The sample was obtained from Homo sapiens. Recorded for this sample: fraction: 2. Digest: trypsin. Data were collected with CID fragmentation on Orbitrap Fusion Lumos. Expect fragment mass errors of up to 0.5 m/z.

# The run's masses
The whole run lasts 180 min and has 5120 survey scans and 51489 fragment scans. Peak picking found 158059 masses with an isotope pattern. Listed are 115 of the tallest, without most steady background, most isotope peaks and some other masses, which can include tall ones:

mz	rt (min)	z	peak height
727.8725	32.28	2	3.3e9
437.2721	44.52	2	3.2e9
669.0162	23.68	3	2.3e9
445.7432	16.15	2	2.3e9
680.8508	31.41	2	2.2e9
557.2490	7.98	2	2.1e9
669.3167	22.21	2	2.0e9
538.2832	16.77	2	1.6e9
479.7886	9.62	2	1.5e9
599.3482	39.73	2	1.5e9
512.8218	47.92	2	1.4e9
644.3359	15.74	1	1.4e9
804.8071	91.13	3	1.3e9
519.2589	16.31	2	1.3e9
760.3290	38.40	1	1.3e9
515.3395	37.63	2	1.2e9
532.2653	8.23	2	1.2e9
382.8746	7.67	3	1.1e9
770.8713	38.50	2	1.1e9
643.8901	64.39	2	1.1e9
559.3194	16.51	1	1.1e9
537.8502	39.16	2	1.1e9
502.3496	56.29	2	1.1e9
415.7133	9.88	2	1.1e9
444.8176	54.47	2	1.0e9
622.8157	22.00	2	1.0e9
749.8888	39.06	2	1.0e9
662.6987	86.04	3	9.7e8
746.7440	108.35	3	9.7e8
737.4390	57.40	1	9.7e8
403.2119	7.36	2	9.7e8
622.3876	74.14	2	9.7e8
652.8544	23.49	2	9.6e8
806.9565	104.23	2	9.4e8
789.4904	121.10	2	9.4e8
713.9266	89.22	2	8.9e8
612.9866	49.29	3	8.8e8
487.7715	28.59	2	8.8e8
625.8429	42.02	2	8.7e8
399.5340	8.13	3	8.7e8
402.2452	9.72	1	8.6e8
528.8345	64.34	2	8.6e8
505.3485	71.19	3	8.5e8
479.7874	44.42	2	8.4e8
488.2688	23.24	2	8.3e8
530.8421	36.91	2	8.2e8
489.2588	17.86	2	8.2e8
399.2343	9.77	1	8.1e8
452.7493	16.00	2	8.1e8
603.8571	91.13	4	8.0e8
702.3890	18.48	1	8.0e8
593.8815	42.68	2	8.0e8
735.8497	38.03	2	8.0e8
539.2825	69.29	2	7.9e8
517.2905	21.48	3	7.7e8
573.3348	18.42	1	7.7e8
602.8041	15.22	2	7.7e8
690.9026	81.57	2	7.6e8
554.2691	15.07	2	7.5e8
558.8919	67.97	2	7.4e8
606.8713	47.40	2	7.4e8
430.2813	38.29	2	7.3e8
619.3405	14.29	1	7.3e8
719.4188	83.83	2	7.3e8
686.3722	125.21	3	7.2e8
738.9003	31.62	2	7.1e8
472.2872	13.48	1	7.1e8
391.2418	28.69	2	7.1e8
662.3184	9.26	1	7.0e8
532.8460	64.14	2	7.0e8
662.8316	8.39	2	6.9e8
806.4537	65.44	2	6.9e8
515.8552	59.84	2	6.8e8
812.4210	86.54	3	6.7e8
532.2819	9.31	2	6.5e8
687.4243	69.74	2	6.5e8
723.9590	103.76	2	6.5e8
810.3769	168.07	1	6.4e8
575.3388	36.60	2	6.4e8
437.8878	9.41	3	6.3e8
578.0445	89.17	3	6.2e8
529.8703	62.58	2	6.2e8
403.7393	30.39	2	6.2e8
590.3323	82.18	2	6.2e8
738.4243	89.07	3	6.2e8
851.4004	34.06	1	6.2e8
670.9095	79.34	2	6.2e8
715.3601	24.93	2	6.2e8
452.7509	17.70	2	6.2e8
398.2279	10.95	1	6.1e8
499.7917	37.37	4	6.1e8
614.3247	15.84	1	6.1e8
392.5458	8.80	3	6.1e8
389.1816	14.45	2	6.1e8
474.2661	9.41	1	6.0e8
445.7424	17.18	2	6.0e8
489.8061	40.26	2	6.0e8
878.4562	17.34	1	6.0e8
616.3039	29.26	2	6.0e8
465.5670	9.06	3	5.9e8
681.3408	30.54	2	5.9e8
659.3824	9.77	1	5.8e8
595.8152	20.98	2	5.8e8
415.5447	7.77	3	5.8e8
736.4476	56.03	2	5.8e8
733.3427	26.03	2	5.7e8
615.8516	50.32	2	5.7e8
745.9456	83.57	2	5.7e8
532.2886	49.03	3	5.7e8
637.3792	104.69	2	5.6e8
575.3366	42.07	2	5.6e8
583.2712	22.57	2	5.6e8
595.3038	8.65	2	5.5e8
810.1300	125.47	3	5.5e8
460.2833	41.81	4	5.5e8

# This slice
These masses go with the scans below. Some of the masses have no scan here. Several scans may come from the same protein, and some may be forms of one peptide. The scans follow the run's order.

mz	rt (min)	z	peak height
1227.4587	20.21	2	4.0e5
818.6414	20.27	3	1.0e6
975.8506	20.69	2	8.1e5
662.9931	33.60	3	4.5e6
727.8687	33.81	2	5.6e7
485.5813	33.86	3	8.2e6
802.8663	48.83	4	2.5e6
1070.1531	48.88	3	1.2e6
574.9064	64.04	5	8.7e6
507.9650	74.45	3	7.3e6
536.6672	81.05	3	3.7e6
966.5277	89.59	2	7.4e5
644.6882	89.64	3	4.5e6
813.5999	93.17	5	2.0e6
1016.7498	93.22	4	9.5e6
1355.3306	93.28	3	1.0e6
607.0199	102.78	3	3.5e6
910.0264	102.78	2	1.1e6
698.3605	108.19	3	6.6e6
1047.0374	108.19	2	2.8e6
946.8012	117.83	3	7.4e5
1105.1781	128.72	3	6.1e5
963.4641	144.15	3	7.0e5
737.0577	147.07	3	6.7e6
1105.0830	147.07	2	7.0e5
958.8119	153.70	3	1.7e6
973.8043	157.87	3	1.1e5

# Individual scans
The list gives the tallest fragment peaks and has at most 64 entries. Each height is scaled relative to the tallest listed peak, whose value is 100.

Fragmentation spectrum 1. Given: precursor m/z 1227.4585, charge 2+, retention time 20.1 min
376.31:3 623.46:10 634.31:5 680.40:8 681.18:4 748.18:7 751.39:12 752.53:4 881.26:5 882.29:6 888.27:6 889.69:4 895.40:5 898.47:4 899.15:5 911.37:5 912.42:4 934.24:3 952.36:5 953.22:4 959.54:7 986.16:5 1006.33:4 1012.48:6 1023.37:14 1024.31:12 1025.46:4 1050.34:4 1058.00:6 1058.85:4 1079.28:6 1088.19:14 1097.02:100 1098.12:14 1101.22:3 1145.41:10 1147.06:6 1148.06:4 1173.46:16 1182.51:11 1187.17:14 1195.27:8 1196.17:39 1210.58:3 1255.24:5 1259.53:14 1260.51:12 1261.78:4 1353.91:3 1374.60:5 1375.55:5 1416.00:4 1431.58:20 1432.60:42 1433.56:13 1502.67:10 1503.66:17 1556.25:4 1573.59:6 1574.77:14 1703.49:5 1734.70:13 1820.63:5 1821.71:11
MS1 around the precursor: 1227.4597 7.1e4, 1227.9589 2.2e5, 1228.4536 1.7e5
Identified fragments: 376.31 = y1; 623.46 = y3; 680.40 = y4; 751.39 = y5; 911.37 = y6; 1012.48 = y7; 1259.53 = y9; 1374.60 = y10; 1431.58 = y11; 1502.67 = y12; 1573.59 = y13; 1820.63 = y15; 634.31 = b5; 881.26 = b7; 952.36 = b8; 1023.37 = b9; 1195.27 = b11; 1703.49 = b15; 934.24 = b8-H2O; 1006.33 = b9-NH3; 1145.41 = y19-H2O 2+ or y19-NH3 2+; 752.53 = y5 13C; 1260.51 = y9 13C; 1375.55 = y10 13C
Potential peptides: {"M[Oxidation]DPNC[Carbamidomethyl]SC[Carbamidomethyl]AAGDSC[Carbamidomethyl]TC[Carbamidomethyl]AGSC[Carbamidomethyl]K[TMT6plex]": "98%"}
Source protein: Metallothionein-2 (MT2A, P02795)

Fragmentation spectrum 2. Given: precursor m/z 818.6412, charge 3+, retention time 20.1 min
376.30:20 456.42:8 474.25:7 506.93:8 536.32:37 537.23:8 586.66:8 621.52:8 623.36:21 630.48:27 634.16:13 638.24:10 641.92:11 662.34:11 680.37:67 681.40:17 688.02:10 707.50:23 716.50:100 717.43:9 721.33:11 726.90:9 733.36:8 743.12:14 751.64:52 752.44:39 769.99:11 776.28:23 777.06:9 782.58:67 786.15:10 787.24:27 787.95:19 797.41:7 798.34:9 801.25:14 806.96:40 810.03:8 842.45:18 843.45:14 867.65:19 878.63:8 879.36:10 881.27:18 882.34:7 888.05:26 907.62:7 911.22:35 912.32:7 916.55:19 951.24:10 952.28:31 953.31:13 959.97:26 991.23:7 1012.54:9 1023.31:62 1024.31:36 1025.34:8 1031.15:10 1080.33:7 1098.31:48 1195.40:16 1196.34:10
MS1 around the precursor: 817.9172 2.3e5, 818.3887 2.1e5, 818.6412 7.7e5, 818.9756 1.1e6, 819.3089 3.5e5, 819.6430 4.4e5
The same neutral mass as scan 1, in a different charge state and at about the same time. The peaks in common include scan 1's b7, b8, b9, b11, y1, y3, y4 and y7.
Identified fragments: 376.30 = y1; 536.32 = y2; 623.36 = y3; 680.37 = y4; 456.42 = y6 2+; 1012.54 = y7; 506.93 = y7 2+; 586.66 = y8 2+; 630.48 = y9 2+; 688.02 = y10 2+; 716.50 = y11 2+; 787.24 = y13 2+; 867.65 = y14 2+; 911.22 = y15 2+; 991.23 = y16 2+; 474.25 = b4; 634.16 = b5; 721.33 = b6; 881.27 = b7; 952.28 = b8; 1023.31 = b9; 1080.33 = b10; 1195.40 = b11; 641.92 = b12 2+; 888.05 = b16 2+; 916.55 = b17 2+; 959.97 = b18 2+; 662.34 = y4-H2O; 733.36 = y5-H2O; 707.50 = y11-H2O 2+; 751.64 = y12 2+ or y5; 537.23 = y2 13C; 681.40 = y4 13C; 882.34 = b7 13C; 953.31 = b8 13C; 1024.31 = b9 13C; 1196.34 = b11 13C
Potential peptides: {"M[Oxidation]DPNC[Carbamidomethyl]SC[Carbamidomethyl]AAGDSC[Carbamidomethyl]TC[Carbamidomethyl]AGSC[Carbamidomethyl]K[TMT6plex]": "95%"}
Source protein: Metallothionein-2 (MT2A, P02795)

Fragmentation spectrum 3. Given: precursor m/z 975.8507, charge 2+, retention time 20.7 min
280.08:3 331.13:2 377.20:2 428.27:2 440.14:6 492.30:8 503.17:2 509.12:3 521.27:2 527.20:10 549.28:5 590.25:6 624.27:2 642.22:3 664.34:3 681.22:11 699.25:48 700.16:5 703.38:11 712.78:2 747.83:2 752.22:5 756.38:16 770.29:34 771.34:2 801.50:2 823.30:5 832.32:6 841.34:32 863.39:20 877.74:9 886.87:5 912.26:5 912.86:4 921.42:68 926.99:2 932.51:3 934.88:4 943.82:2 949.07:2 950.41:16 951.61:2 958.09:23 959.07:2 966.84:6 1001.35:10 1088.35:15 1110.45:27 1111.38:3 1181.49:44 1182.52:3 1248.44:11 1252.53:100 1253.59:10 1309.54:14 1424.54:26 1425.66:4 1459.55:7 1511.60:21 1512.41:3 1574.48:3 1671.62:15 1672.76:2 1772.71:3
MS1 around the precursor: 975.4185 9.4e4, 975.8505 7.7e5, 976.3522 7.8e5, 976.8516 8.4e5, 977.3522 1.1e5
Identified fragments: 280.08 = y2; 440.14 = y3; 527.20 = y4; 642.22 = y5; 699.25 = y6; 770.29 = y7; 841.34 = y8; 1001.35 = y9; 1088.35 = y10; 1248.44 = y11; 1459.55 = y13; 1574.48 = y14; 377.20 = b1; 492.30 = b2; 703.38 = b4; 863.39 = b5; 950.41 = b6; 1110.45 = b7; 1181.49 = b8; 1252.53 = b9; 1309.54 = b10; 1424.54 = b11; 1511.60 = b12; 1671.62 = b13; 1772.71 = b14; 509.12 = y4-H2O; 624.27 = y5-H2O; 681.22 = y6-H2O; 752.22 = y7-H2O; 823.30 = y8-H2O; 932.51 = b6-H2O; 966.84 = precursor-H2O 2+; 700.16 = y6 13C; 771.34 = y7 13C; 951.61 = b6 13C; 1111.38 = b7 13C; 1182.52 = b8 13C; 1253.59 = b9 13C; 1425.66 = b11 13C; 1512.41 = b12 13C; 1672.76 = b13 13C
Potential peptides: {"[TMT6plex]-M[Oxidation]DPNC[Carbamidomethyl]SC[Carbamidomethyl]AAGDSC[Carbamidomethyl]TC[Carbamidomethyl]": "99%"}
Source protein: Metallothionein-2 (MT2A, P02795)

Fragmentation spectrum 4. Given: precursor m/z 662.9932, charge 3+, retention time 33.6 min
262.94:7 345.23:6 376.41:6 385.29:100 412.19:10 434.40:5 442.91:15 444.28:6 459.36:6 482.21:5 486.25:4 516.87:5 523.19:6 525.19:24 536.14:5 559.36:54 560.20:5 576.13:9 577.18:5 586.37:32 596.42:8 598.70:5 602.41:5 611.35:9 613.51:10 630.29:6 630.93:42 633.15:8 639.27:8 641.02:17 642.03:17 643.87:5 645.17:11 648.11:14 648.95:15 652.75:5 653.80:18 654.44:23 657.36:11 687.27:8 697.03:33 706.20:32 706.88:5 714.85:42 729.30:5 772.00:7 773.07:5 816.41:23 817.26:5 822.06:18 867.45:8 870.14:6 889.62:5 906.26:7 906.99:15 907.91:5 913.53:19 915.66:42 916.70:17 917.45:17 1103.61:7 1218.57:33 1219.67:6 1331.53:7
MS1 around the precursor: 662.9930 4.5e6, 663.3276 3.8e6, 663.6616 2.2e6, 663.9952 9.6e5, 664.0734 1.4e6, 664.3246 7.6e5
Identified fragments: 385.29 = y6 2+; 442.91 = y7 2+; 586.37 = y10 2+; 714.85 = y12 2+; 822.06 = y14 2+; 345.23 = b1; 444.28 = b2; 559.36 = b3; 687.27 = b4; 816.41 = b5; 917.45 = b6; 1103.61 = b8; 1218.57 = b9; 1331.53 = b10; 772.00 = b12 2+; 906.99 = b14 2+; 525.19 = y4-NH3; 639.27 = y5-NH3; 867.45 = y7-NH3; 560.20 = b3 13C; 817.26 = b5 13C; 1219.67 = b9 13C
Potential peptides: {"[TMT6plex]-DVDQETGEDLNPNRR": "99%"}
Source protein: ATP-dependent RNA helicase DHX8 (DHX8, Q14562)

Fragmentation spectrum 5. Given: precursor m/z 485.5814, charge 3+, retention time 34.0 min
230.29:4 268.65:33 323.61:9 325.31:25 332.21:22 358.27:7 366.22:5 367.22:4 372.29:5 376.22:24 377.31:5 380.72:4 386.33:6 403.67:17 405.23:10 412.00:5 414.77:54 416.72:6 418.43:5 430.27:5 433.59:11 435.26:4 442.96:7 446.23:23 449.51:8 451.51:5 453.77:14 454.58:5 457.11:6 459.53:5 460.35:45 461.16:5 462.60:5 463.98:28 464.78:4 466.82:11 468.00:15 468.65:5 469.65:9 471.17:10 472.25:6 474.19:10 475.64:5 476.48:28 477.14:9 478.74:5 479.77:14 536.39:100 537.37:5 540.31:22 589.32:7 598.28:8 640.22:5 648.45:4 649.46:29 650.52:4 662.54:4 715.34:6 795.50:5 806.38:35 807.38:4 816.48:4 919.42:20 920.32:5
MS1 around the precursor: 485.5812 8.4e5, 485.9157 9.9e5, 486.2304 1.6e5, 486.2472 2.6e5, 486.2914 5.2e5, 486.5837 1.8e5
Identified fragments: 376.22 = y1; 536.39 = y2; 268.65 = y2 2+; 649.46 = y3; 325.31 = y3 2+; 405.23 = y4 2+; 433.59 = y5 2+; 589.32 = b3; 323.61 = b4 2+; 806.38 = b5; 403.67 = b5 2+; 919.42 = b6; 460.35 = b6 2+; 540.31 = b7 2+; 358.27 = y1-H2O; 479.77 = precursor-H2O 3+; 377.31 = y1 13C; 537.37 = y2 13C; 650.52 = y3 13C; 807.38 = b5 13C; 920.32 = b6 13C
Potential peptides: {"[TMT6plex]-C[Carbamidomethyl]AQGC[Carbamidomethyl]IC[Carbamidomethyl]K[TMT6plex]": "99%"}
Source protein: Metallothionein-2 (MT2A, P02795) (or a close relative)

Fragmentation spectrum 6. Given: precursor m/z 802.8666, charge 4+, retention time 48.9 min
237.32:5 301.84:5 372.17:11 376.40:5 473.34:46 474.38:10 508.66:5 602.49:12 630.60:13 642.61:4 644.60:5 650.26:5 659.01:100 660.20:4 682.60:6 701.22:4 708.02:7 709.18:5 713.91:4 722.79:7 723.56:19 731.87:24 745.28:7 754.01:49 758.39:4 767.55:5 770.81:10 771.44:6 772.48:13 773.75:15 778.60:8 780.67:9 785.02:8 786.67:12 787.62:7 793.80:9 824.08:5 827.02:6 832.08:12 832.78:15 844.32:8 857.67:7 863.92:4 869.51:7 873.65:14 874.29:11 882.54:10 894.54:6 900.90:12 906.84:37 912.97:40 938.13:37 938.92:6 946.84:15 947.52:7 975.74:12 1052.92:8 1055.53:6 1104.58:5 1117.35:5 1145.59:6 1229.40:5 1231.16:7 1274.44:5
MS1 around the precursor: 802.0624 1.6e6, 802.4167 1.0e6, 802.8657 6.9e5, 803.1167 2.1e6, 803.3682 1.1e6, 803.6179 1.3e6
Identified fragments: 376.40 = y1; 473.34 = y2; 237.32 = y2 2+; 602.49 = y3; 301.84 = y3 2+; 832.78 = y5; 947.52 = y6; 630.60 = y10 2+; 659.01 = y11 2+; 723.56 = y12 2+; 874.29 = y15 2+; 372.17 = b2; 772.48 = b6; 832.08 = b15 2+; 882.54 = b16 2+; 946.84 = b17 2+; 975.74 = b18 2+; 1145.59 = y9-NH3; 938.13 = b17-H2O 2+; 474.38 = y2 13C
Potential peptides: {"[TMT6plex]-AAPSSEGDSC[Carbamidomethyl]DGVEATEGPGSADTEEPK[TMT6plex]": "90%"}
Source protein: Homeobox protein cut-like 1 (CUX1, P39880)

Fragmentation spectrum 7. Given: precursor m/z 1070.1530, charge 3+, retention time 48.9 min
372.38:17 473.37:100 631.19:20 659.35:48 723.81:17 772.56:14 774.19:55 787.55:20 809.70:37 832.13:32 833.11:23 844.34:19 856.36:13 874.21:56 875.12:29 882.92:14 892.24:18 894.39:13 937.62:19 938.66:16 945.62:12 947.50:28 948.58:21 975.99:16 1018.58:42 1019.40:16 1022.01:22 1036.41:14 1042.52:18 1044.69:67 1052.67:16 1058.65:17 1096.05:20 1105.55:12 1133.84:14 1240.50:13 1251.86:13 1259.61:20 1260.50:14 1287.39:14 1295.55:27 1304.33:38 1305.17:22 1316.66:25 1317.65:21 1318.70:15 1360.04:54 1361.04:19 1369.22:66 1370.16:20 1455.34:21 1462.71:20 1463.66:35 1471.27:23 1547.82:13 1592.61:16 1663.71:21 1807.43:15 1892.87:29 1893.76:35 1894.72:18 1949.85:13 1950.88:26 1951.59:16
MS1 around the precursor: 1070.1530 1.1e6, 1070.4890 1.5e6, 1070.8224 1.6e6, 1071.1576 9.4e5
The same neutral mass as scan 6, in a different charge state and at about the same time. The peaks in common include that scan's b2, b6, b15 2+, y2, y6 and y15 2+.
Identified fragments: 473.37 = y2; 947.50 = y6; 1018.58 = y7; 1105.55 = y8; 1259.61 = y10; 1316.66 = y11; 774.19 = y13 2+; 809.70 = y14 2+; 874.21 = y15 2+; 372.38 = b2; 772.56 = b6; 1462.71 = b13; 832.13 = b15 2+; 1892.87 = b17; 1949.85 = b18; 1052.67 = b20 2+; 1096.05 = b21 2+; 1304.33 = b25 2+; 787.55 = b14-H2O 2+; 1360.04 = b26-H2O 2+; 948.58 = y6 13C; 1019.40 = y7 13C; 1260.50 = y10 13C; 1317.65 = y11 13C; 1893.76 = b17 13C
Potential peptides: {"[TMT6plex]-AAPSSEGDSC[Carbamidomethyl]DGVEATEGPGSADTEEPK[TMT6plex]": "99%"}
Source protein: Homeobox protein cut-like 1 (CUX1, P39880)

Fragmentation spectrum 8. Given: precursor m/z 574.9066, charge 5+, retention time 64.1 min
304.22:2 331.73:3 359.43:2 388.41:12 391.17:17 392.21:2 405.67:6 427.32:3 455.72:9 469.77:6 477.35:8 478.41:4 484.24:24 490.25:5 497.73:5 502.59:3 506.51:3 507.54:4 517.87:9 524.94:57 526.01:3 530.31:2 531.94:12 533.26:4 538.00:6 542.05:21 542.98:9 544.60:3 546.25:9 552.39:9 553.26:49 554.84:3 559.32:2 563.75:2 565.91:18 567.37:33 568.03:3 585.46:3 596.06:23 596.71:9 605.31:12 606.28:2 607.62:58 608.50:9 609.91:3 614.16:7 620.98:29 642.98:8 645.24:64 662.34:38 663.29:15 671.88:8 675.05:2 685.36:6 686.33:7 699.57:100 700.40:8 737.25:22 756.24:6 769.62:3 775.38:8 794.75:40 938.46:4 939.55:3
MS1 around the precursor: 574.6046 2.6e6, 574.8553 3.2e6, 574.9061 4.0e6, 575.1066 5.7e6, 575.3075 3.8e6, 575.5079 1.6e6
Identified fragments: nothing assigned
Potential peptides: unidentified

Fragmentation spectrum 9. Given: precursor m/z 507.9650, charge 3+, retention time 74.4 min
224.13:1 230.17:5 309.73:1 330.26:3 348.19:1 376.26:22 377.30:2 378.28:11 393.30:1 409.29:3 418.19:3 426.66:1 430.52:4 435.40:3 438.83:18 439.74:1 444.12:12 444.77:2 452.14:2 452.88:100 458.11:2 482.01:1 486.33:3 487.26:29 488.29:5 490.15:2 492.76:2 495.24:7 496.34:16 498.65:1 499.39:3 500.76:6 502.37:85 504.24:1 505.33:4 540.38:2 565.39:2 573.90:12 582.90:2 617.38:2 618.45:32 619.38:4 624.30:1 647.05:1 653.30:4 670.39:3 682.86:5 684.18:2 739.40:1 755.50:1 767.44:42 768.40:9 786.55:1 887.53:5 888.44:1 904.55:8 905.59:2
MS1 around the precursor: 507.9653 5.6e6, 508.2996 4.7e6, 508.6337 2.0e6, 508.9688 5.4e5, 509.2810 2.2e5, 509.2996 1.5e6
Identified fragments: 376.26 = y1; 505.33 = y2; 618.45 = y3; 755.50 = y4; 378.28 = y4 2+; 435.40 = y5 2+; 540.38 = b2; 653.30 = b3; 767.44 = b4; 904.55 = b5; 452.88 = b5 2+; 573.90 = b7 2+; 487.26 = y2-H2O; 444.12 = b5-H2O 2+ or b5-NH3 2+; 502.37 = precursor-H2O 3+; 377.30 = y1 13C; 619.38 = y3 13C; 768.40 = b4 13C; 905.59 = b5 13C
Potential peptides: {"[TMT6plex]-YFLNHIEK[TMT6plex]": "99%"}
Source protein: WW domain-containing transcription regulator protein 1 (WWTR1, Q9GZV5)

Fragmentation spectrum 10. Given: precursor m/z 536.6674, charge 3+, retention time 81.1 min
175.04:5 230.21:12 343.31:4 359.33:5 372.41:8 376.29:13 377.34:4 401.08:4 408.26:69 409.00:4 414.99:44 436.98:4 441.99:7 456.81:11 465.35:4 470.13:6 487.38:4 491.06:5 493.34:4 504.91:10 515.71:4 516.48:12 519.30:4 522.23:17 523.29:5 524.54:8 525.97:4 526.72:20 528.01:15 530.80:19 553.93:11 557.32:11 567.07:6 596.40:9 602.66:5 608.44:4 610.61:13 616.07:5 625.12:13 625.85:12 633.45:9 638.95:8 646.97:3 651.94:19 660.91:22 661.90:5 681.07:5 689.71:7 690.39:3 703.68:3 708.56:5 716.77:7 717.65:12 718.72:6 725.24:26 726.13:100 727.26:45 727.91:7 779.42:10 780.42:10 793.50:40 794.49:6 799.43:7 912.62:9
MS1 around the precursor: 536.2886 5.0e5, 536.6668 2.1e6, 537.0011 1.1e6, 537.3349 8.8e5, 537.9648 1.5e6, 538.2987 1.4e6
Identified fragments: 175.04 = y1; 793.50 = y7; 633.45 = y9 2+; 343.31 = b1; 408.26 = b3 2+; 553.93 = b6 2+; 610.61 = b7 2+; 660.91 = b8 2+; 717.65 = b9 2+; 651.94 = b8-H2O 2+; 530.80 = precursor-H2O 3+; 794.49 = y7 13C
Potential peptides: {"[TMT6plex]-IK[TMT6plex]DGSFITLR": "98%"}
Source protein: Basic helix-loop-helix ARNT-like protein 1 (BMAL1, O00327)

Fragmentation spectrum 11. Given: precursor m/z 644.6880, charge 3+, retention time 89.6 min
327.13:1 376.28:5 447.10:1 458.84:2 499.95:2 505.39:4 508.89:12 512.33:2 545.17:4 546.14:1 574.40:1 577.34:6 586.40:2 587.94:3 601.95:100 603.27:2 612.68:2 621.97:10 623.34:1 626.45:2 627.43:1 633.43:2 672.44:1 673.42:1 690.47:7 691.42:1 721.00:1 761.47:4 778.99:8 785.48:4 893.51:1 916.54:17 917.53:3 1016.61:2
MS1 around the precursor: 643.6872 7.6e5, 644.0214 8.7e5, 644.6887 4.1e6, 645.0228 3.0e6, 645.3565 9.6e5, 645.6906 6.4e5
Identified fragments: 376.28 = y1; 505.39 = y2; 633.43 = y3; 690.47 = y4; 761.47 = y5; 1016.61 = y8; 508.89 = y8 2+; 785.48 = b5; 916.54 = b6; 586.40 = b9 2+; 499.95 = y8-H2O 2+; 577.34 = b9-H2O 2+; 621.97 = b10 2+ or y10-H2O 2+; 691.42 = y4 13C; 917.53 = b6 13C
Potential peptides: {"[TMT6plex]-ELEALMPSAAGQEK[TMT6plex]": "99%"}
Source protein: ATP-dependent RNA helicase DHX8 (DHX8, Q14562)

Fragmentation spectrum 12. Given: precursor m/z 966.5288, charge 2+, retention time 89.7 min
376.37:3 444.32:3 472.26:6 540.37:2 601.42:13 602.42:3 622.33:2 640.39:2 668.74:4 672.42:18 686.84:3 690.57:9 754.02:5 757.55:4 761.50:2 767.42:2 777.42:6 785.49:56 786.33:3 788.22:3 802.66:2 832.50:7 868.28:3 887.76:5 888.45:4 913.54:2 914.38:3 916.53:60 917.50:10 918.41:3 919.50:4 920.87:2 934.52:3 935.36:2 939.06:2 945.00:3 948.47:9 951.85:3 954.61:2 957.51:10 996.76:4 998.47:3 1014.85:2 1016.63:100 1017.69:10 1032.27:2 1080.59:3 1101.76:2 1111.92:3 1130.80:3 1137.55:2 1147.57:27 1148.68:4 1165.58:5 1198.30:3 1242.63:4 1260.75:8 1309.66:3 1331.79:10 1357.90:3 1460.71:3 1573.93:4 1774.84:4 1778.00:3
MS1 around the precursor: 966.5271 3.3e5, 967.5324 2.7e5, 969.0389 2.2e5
Same neutral mass as scan 11, at another charge and at about the same time. Shared peaks include scan 11's b5, b6, y1, y4, y5 and y8.
Identified fragments: 376.37 = y1; 690.57 = y4; 761.50 = y5; 832.50 = y6; 919.50 = y7; 1016.63 = y8; 1147.57 = y9; 1260.75 = y10; 1331.79 = y11; 1460.71 = y12; 1573.93 = y13; 472.26 = b2; 601.42 = b3; 672.42 = b4; 785.49 = b5; 916.53 = b6; 767.42 = b5-H2O; 444.32 = a2; 757.55 = a5; 888.45 = a6; 957.51 = precursor-H2O 2+; 602.42 = b3 13C; 786.33 = b5 13C; 917.50 = b6 13C; 1017.69 = y8 13C; 1148.68 = y9 13C
Potential peptides: {"[TMT6plex]-ELEALMPSAAGQEK[TMT6plex]": "99%"}
Source protein: ATP-dependent RNA helicase DHX8 (DHX8, Q14562)

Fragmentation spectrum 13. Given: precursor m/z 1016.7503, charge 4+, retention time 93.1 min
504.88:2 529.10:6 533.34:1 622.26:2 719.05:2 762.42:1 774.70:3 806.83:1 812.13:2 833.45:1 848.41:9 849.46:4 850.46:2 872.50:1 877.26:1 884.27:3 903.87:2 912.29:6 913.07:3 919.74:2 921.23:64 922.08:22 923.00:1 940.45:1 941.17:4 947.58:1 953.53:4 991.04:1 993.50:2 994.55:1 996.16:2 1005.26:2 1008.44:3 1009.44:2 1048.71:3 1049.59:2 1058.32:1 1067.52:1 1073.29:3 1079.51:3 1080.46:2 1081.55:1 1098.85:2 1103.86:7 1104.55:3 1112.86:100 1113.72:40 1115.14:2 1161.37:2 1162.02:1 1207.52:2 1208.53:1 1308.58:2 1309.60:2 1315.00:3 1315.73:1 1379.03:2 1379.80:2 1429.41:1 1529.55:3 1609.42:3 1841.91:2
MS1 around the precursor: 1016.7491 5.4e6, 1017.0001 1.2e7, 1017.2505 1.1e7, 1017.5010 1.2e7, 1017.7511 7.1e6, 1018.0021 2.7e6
Identified fragments: 622.26 = y5; 848.41 = y7; 1008.44 = y8; 1079.51 = y9; 1308.58 = y11; 921.23 = y16 2+; 529.10 = b8 2+; 884.27 = b16 2+; 1048.71 = b19 2+; 1112.86 = b20 2+; 1161.37 = b21 2+; 849.46 = y7 13C; 1009.44 = y8 13C; 1080.46 = y9 13C; 1309.60 = y11 13C
Potential peptides: {"[TMT6plex]-AFPQLGGRPGPEGEGSLESQPPPLQTQAC[Carbamidomethyl]PESSC[Carbamidomethyl]LR": "90%"}
Source protein: Protein HEXIM1 (HEXIM1, O94992)

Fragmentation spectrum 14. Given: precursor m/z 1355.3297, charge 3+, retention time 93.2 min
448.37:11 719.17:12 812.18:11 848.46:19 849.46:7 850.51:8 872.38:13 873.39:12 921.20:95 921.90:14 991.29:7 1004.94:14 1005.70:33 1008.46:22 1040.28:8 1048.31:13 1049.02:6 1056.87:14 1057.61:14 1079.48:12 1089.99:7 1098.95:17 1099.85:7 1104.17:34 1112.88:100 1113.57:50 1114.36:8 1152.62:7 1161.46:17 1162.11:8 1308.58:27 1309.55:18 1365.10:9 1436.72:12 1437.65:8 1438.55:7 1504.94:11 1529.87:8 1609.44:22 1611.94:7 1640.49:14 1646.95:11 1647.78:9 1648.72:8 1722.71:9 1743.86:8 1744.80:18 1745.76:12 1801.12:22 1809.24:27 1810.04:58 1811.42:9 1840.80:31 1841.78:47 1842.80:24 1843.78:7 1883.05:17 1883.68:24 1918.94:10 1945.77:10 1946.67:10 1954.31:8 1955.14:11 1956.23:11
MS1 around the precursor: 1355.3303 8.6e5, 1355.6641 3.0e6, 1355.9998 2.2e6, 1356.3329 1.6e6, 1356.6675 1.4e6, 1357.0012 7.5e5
The same neutral mass as scan 13, at another charge and at about the same time. The peaks in common include scan 13's b19 2+, b20 2+, b21 2+, y7, y8, y9, y11 and y16 2+.
Identified fragments: 848.46 = y7; 1008.46 = y8; 1079.48 = y9; 1308.58 = y11; 1743.86 = y15; 872.38 = y15 2+; 1840.80 = y16; 921.20 = y16 2+; 1504.94 = y28 2+; 812.18 = b14 2+; 1004.94 = b18 2+; 1049.02 = b19 2+; 1112.88 = b20 2+; 1161.46 = b21 2+; 1945.77 = b35 2+; 991.29 = y8-NH3; 448.37 = b2 or y3; 719.17 = b12 2+ or y12 2+; 1436.72 = y12 or b12; 1809.24 = b33 2+ or y34 2+; 849.46 = y7 13C; 1309.55 = y11 13C
Potential peptides: {"[TMT6plex]-AFPQLGGRPGPEGEGSLESQPPPLQTQAC[Carbamidomethyl]PESSC[Carbamidomethyl]LR": "90%"}
Source protein: Protein HEXIM1 (HEXIM1, O94992)

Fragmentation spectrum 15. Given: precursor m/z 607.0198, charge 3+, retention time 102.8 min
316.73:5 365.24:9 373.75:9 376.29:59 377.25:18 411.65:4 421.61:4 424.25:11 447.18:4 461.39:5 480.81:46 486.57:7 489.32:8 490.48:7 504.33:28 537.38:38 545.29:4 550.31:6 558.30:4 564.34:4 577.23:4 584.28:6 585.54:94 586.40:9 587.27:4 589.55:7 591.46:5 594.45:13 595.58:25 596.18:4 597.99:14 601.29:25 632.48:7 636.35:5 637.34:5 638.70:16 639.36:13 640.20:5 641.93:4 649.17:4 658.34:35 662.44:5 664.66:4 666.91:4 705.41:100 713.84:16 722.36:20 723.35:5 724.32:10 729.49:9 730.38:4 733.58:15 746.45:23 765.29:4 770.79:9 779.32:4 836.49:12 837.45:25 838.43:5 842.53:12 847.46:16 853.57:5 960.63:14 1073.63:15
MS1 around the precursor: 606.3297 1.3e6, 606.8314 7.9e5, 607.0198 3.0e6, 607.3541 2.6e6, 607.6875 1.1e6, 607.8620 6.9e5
Identified fragments: 376.29 = y1; 504.33 = y2; 632.48 = y3; 316.73 = y3 2+; 746.45 = y4; 373.75 = y4 2+; 847.46 = b6; 424.25 = b6 2+; 960.63 = b7; 480.81 = b7 2+; 1073.63 = b8; 537.38 = b8 2+; 594.45 = b9 2+; 658.34 = b10 2+; 729.49 = y4-NH3; 842.53 = y5-NH3; 585.54 = b9-H2O 2+; 722.36 = b11 2+ or y11 2+; 601.29 = precursor-H2O 3+; 730.38 = y4-NH3 13C
Potential peptides: {"[TMT6plex]-FGGVQELLNQQK[TMT6plex]": "99%"}
Source protein: ADP-ribose glycohydrolase OARD1 (OARD1, Q9Y530)

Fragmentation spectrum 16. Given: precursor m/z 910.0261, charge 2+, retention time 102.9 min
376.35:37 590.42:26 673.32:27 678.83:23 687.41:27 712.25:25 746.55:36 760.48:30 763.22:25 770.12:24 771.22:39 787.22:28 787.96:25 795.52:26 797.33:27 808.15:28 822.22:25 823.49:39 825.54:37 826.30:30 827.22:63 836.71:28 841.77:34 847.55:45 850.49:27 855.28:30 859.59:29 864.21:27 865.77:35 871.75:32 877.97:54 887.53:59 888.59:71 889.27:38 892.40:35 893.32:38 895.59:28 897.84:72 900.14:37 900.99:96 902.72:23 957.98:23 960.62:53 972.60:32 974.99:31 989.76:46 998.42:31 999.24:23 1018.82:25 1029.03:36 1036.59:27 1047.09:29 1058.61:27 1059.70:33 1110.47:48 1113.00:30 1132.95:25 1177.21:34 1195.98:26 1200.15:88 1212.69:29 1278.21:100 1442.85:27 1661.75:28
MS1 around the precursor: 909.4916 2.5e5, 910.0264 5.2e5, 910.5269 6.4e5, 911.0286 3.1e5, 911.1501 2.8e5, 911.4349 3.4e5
Same neutral mass as scan 15, in a different charge state and at about the same time. Shared peaks include that scan's b6, b7, y1 and y4.
Identified fragments: 376.35 = y1; 746.55 = y4; 859.59 = y5; 972.60 = y6; 1442.85 = y11; 590.42 = b4; 847.55 = b6; 960.62 = b7; 1212.69 = y8-NH3; 900.99 = precursor-H2O 2+
Potential peptides: {"[TMT6plex]-FGGVQELLNQQK[TMT6plex]": "90%"}
Source protein: ADP-ribose glycohydrolase OARD1 (OARD1, Q9Y530)

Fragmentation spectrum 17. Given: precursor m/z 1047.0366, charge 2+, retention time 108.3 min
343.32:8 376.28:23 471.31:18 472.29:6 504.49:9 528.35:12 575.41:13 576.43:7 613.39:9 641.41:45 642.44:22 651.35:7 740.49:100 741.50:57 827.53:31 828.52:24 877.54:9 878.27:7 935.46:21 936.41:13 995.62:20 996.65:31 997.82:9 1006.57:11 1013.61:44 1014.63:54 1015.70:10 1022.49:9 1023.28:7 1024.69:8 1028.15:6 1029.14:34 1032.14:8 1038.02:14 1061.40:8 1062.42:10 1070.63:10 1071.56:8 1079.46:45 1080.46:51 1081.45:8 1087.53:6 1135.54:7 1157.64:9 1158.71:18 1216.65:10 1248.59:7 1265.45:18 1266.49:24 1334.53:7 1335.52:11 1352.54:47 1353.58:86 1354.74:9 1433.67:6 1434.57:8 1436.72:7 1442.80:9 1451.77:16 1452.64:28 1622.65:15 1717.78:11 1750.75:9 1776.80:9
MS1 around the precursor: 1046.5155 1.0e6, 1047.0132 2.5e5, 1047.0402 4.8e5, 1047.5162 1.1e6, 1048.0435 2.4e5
Identified fragments: 651.35 = y5; 877.54 = y7; 1006.57 = y8; 1135.54 = y9; 1248.59 = y10; 1436.72 = y12; 1776.80 = y15; 1087.53 = b8; 1216.65 = b9; 1442.80 = b11; 827.53 = b6-H2O; 1070.63 = b8-NH3; 1038.02 = precursor-H2O 2+; 1071.56 = b8-NH3 13C
Potential peptides: {"[TMT6plex]-SPENSTLEEILGQYQR": "90%"}
Source protein: Serologically defined colon cancer antigen 8 (SDCCAG8, Q86SQ7)

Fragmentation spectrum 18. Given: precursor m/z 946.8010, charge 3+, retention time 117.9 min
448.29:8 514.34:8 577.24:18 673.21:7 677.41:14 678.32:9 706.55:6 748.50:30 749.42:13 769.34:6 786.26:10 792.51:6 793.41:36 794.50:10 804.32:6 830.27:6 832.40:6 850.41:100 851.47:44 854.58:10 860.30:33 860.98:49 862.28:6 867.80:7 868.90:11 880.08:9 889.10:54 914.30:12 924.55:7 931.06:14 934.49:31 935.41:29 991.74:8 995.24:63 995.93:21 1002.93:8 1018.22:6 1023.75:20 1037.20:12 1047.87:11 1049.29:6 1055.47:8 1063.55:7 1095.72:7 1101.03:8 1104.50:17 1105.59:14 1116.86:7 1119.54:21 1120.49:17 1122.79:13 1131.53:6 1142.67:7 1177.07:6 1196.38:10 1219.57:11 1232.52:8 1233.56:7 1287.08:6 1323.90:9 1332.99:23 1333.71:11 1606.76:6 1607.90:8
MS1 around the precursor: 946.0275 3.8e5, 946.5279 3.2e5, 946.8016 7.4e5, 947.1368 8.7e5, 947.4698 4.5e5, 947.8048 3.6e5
Identified fragments: 448.29 = y3; 577.24 = y4; 793.41 = y6; 850.41 = y7; 1119.54 = y10; 1232.52 = y11; 867.80 = y16 2+; 924.55 = y17 2+; 514.34 = b3; 677.41 = b4; 748.50 = b5; 934.49 = b6; 1104.50 = b8; 1219.57 = b9; 1606.76 = b13; 860.30 = b14 2+; 889.10 = b15 2+; 995.24 = b17 2+; 1023.75 = b18 2+; 1131.53 = b20 2+; 1196.38 = b21 2+; 1332.99 = b23 2+; 832.40 = y7-H2O; 1037.20 = y19-H2O 2+; 880.08 = b15-H2O 2+; 1122.79 = b20-H2O 2+; 1323.90 = b23-H2O 2+; 749.42 = b5 13C; 794.50 = y6 13C; 851.47 = y7 13C; 1105.59 = b8 13C; 1120.49 = y10 13C; 1233.56 = y11 13C; 1607.90 = b13 13C
Potential peptides: {"[TMT6plex]-GQVYAWGLDSDGQLGLVGSEEC[Carbamidomethyl]IR": "99%"}
Source protein: Probable E3 ubiquitin-protein ligase HERC4 (HERC4, Q5GLZ8)

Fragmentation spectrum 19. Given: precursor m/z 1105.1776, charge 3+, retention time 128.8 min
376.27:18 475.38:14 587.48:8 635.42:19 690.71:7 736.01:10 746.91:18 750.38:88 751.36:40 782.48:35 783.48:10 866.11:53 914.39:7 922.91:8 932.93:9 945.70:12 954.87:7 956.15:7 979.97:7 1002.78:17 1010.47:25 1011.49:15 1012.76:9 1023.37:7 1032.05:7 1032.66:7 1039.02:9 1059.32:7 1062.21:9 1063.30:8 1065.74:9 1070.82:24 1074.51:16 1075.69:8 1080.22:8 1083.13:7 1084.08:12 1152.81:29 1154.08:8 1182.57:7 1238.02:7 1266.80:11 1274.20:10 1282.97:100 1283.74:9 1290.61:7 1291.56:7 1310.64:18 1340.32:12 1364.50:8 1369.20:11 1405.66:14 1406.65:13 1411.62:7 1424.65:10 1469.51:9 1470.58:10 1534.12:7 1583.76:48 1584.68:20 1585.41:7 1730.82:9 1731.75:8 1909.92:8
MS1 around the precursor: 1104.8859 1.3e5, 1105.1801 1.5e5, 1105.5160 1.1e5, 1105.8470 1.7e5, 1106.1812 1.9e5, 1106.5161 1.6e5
Identified fragments: 376.27 = y1; 475.38 = y2; 635.42 = y3; 782.48 = y4; 1074.51 = y6; 1290.61 = y8; 1405.66 = y9; 1730.82 = y12; 866.11 = y12 2+; 922.91 = y13 2+; 1002.78 = y14 2+; 1152.81 = y17 2+; 1282.97 = y19 2+; 1364.50 = y20 2+; 587.48 = b3; 750.38 = b4; 1010.47 = b6; 1182.57 = b8; 1310.64 = b9; 1470.58 = b10; 736.01 = b10 2+; 1583.76 = b11; 954.87 = b14 2+; 1012.76 = b15 2+; 1266.80 = b19 2+; 1340.32 = b20 2+; 1469.51 = b22 2+; 751.36 = b4 13C; 783.48 = y4 13C; 1011.49 = b6 13C; 1075.69 = y6 13C; 1291.56 = y8 13C; 1406.65 = y9 13C; 1584.68 = b11 13C; 1731.75 = y12 13C
Potential peptides: {"[TMT6plex]-GNWYPYN[Deamidated]GQC[Carbamidomethyl]LPDIDSEEYFC[Carbamidomethyl]VK[TMT6plex]": "90%"}
Source protein: Probable E3 ubiquitin-protein ligase HERC4 (HERC4, Q5GLZ8)

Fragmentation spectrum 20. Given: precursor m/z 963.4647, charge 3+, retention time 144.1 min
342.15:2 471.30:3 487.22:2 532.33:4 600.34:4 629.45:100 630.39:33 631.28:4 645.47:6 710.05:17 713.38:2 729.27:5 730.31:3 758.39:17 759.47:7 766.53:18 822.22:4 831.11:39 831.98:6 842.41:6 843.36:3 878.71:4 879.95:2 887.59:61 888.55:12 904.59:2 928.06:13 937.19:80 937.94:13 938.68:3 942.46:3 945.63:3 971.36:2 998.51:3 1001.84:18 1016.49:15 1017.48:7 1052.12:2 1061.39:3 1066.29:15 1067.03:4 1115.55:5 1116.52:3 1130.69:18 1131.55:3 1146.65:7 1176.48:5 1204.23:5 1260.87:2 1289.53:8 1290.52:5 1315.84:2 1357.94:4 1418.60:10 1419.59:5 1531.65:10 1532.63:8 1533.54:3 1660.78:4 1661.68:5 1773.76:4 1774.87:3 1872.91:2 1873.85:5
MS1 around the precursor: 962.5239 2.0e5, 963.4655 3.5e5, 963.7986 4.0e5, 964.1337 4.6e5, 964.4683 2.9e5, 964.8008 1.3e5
Identified fragments: 532.33 = y4; 629.45 = y5; 758.39 = y6; 1016.49 = y8; 1115.55 = y9; 1061.39 = b7; 1176.48 = b8; 1289.53 = b9; 1418.60 = b10; 710.05 = b10 2+; 1531.65 = b11; 766.53 = b11 2+; 1660.78 = b12; 831.11 = b12 2+; 1773.76 = b13; 1872.91 = b14; 937.19 = b14 2+; 1001.84 = b15 2+; 1066.29 = b16 2+; 1130.69 = b17 2+; 998.51 = y8-H2O; 928.06 = b14-H2O 2+; 887.59 = b13 2+ or y7; 630.39 = y5 13C; 759.47 = y6 13C; 1017.48 = y8 13C; 1116.52 = y9 13C; 1290.52 = b9 13C; 1419.59 = b10 13C; 1532.63 = b11 13C; 1661.68 = b12 13C; 1774.87 = b13 13C
Potential peptides: {"[TMT6plex]-VDDEEDEDLEIELVEEEPPFLR": "99%"}
Source protein: ATP-dependent RNA helicase DHX8 (DHX8, Q14562)

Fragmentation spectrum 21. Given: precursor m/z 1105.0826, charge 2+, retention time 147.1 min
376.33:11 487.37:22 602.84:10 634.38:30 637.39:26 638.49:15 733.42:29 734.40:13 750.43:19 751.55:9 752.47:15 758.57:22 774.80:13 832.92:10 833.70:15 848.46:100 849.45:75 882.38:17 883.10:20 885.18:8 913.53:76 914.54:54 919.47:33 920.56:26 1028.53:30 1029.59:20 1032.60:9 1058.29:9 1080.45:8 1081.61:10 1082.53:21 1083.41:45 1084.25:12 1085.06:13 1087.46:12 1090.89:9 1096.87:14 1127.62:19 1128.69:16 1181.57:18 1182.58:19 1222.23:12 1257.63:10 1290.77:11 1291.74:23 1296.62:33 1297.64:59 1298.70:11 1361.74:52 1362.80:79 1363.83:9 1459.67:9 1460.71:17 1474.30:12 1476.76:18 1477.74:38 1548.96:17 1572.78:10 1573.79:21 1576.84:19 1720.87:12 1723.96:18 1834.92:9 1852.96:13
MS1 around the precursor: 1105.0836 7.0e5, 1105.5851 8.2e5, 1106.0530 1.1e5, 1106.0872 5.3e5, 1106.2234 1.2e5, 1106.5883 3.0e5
Identified fragments: 376.33 = y1; 637.39 = y3; 750.43 = y4; 913.53 = y5; 1028.53 = y6; 1127.62 = y7; 1290.77 = y8; 1361.74 = y9; 1476.76 = y10; 487.37 = b2; 634.38 = b3; 733.42 = b4; 848.46 = b5; 919.47 = b6; 1082.53 = b7; 1181.57 = b8; 1296.62 = b9; 1459.67 = b10; 1572.78 = b11; 1834.92 = y13-NH3; 734.40 = b4 13C; 751.55 = y4 13C; 914.54 = y5 13C; 1029.59 = y6 13C; 1128.69 = y7 13C
Potential peptides: {"[TMT6plex]-QEFVDAYVDYIFNK[TMT6plex]": "99%"}
Source protein: Probable E3 ubiquitin-protein ligase HERC4 (HERC4, Q5GLZ8)

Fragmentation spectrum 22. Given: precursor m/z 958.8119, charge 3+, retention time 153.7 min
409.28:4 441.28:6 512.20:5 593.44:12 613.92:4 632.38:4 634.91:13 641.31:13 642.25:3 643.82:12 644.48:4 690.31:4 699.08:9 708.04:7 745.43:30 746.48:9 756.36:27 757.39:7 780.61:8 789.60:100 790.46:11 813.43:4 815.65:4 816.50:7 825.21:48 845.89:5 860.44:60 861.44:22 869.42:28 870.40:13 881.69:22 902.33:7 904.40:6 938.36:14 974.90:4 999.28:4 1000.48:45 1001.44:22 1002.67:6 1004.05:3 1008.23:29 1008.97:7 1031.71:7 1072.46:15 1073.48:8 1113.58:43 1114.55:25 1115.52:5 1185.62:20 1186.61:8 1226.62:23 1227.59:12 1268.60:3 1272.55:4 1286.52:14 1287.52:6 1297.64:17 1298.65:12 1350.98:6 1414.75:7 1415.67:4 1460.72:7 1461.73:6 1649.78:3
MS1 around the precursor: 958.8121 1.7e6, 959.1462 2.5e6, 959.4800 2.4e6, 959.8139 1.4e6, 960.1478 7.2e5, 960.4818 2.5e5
Identified fragments: 441.28 = y3; 512.20 = y4; 641.31 = y5; 756.36 = y6; 869.42 = y7; 1000.48 = y8; 1113.58 = y9; 1226.62 = y10; 613.92 = y10 2+; 1297.64 = y11; 1460.72 = y12; 845.89 = y14 2+; 1008.23 = y17 2+; 632.38 = b3; 745.43 = b4; 860.44 = b5; 1072.46 = b7; 1185.62 = b8; 593.44 = b8 2+; 643.82 = b9 2+; 1414.75 = b10; 789.60 = b11 2+; 825.21 = b12 2+; 881.69 = b13 2+; 938.36 = b14 2+; 1268.60 = b9-H2O; 1286.52 = b9 or b20 2+; 642.25 = y5 13C; 746.48 = b4 13C; 757.39 = y6 13C; 861.44 = b5 13C; 870.40 = y7 13C; 1001.44 = y8 13C; 1073.48 = b7 13C; 1114.55 = y9 13C; 1186.61 = b8 13C; 1227.59 = y10 13C; 1298.65 = y11 13C; 1415.67 = b10 13C; 1461.73 = y12 13C
Potential peptides: {"[TMT6plex]-EC[Carbamidomethyl]LIDPDLTQYAIIMLDEAHER": "99%"}
Source protein: ATP-dependent RNA helicase DHX8 (DHX8, Q14562)

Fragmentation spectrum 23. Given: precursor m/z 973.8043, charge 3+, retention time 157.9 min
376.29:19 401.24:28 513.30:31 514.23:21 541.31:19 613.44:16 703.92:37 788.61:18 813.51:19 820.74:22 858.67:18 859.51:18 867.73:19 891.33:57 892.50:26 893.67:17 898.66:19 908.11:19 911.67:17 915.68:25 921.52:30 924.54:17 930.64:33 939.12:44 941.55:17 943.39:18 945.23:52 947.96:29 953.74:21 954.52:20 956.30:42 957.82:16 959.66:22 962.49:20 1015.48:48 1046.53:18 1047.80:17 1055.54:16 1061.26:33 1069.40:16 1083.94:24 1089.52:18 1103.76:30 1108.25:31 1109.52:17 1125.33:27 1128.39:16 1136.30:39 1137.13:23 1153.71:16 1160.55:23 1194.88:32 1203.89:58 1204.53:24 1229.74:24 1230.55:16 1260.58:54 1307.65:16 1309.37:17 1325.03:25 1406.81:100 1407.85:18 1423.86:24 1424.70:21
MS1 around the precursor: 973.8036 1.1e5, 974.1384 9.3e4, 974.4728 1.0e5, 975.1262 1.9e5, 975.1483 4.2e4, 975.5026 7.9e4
Identified fragments: 401.24 = y3; 613.44 = y5; 1015.48 = y19 2+; 1136.30 = y22 2+; 1309.37 = y24 2+; 891.33 = b7; 1125.33 = b9; 1203.89 = b22 2+; 1260.58 = b23 2+; 1325.03 = b24 2+; 959.66 = b18-H2O 2+; 1194.88 = b22-H2O 2+; 892.50 = b7 13C
Potential peptides: {"[Acetyl]-M[Oxidation]LC[Carbamidomethyl]WGNASFGQLGLGGIDEEIVLEPR": "90%"}
Source protein: Probable E3 ubiquitin-protein ligase HERC4 (HERC4, Q5GLZ8)

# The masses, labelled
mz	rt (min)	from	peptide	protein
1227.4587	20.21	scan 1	M[Oxidation]DPNC[Carbamidomethyl]SC[Carbamidomethyl]AAGDSC[Carbamidomethyl]TC[Carbamidomethyl]AGSC[Carbamidomethyl]K[TMT6plex]	MT2A
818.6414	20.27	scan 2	M[Oxidation]DPNC[Carbamidomethyl]SC[Carbamidomethyl]AAGDSC[Carbamidomethyl]TC[Carbamidomethyl]AGSC[Carbamidomethyl]K[TMT6plex]	MT2A
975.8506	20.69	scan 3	[TMT6plex]-M[Oxidation]DPNC[Carbamidomethyl]SC[Carbamidomethyl]AAGDSC[Carbamidomethyl]TC[Carbamidomethyl]	MT2A
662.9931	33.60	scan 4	[TMT6plex]-DVDQETGEDLNPNRR	DHX8
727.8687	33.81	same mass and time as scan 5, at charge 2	[TMT6plex]-C[Carbamidomethyl]AQGC[Carbamidomethyl]IC[Carbamidomethyl]K[TMT6plex]	MT2A (or a close relative)
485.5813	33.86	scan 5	[TMT6plex]-C[Carbamidomethyl]AQGC[Carbamidomethyl]IC[Carbamidomethyl]K[TMT6plex]	MT2A (or a close relative)
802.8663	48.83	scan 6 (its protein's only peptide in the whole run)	[TMT6plex]-AAPSSEGDSC[Carbamidomethyl]DGVEATEGPGSADTEEPK[TMT6plex]	CUX1 (rests on one peptide)
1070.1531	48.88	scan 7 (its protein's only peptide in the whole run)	[TMT6plex]-AAPSSEGDSC[Carbamidomethyl]DGVEATEGPGSADTEEPK[TMT6plex]	CUX1 (rests on one peptide)
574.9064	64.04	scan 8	unlabelled	-
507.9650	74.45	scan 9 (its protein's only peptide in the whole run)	[TMT6plex]-YFLNHIEK[TMT6plex]	WWTR1 (rests on one peptide)
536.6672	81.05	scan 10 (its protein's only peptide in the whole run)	[TMT6plex]-IK[TMT6plex]DGSFITLR	BMAL1 (rests on one peptide)
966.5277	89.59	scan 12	[TMT6plex]-ELEALMPSAAGQEK[TMT6plex]	DHX8
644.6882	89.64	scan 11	[TMT6plex]-ELEALMPSAAGQEK[TMT6plex]	DHX8
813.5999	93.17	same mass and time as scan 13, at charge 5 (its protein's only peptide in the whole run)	[TMT6plex]-AFPQLGGRPGPEGEGSLESQPPPLQTQAC[Carbamidomethyl]PESSC[Carbamidomethyl]LR	HEXIM1 (rests on one peptide)
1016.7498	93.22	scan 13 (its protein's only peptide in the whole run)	[TMT6plex]-AFPQLGGRPGPEGEGSLESQPPPLQTQAC[Carbamidomethyl]PESSC[Carbamidomethyl]LR	HEXIM1 (rests on one peptide)
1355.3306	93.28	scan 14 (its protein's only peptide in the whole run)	[TMT6plex]-AFPQLGGRPGPEGEGSLESQPPPLQTQAC[Carbamidomethyl]PESSC[Carbamidomethyl]LR	HEXIM1 (rests on one peptide)
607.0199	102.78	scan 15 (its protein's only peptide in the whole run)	[TMT6plex]-FGGVQELLNQQK[TMT6plex]	OARD1 (rests on one peptide)
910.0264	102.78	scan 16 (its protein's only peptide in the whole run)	[TMT6plex]-FGGVQELLNQQK[TMT6plex]	OARD1 (rests on one peptide)
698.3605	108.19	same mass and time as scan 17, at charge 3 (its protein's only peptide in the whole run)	[TMT6plex]-SPENSTLEEILGQYQR	SDCCAG8 (rests on one peptide)
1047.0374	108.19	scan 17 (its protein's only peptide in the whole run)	[TMT6plex]-SPENSTLEEILGQYQR	SDCCAG8 (rests on one peptide)
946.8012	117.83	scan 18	[TMT6plex]-GQVYAWGLDSDGQLGLVGSEEC[Carbamidomethyl]IR	HERC4
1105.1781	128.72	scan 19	[TMT6plex]-GNWYPYN[Deamidated]GQC[Carbamidomethyl]LPDIDSEEYFC[Carbamidomethyl]VK[TMT6plex]	HERC4
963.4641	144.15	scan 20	[TMT6plex]-VDDEEDEDLEIELVEEEPPFLR	DHX8
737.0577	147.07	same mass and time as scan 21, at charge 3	[TMT6plex]-QEFVDAYVDYIFNK[TMT6plex]	HERC4
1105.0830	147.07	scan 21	[TMT6plex]-QEFVDAYVDYIFNK[TMT6plex]	HERC4
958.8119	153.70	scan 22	[TMT6plex]-EC[Carbamidomethyl]LIDPDLTQYAIIMLDEAHER	DHX8
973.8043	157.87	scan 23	[Acetyl]-M[Oxidation]LC[Carbamidomethyl]WGNASFGQLGLGGIDEEIVLEPR	HERC4

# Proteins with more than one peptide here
- Scans 1, 2, 3 and 5: 3 peptides of Metallothionein-2 (MT2A, P02795). These scans cover residues 1-20 and 44-51 of its 61 residues. 1 of the peptides could also come from a close relative.
- Scans 4, 11, 12, 20 and 22: 4 peptides of ATP-dependent RNA helicase DHX8 (DHX8, Q14562). These scans cover residues 148-161, 337-351, 429-450 and 669-690 of its 1220 residues.
- Scans 18, 19, 21 and 23: 4 peptides of Probable E3 ubiquitin-protein ligase HERC4 (HERC4, Q5GLZ8). These scans cover residues 1-26, 103-126, 343-365 and 894-907 of its 1057 residues.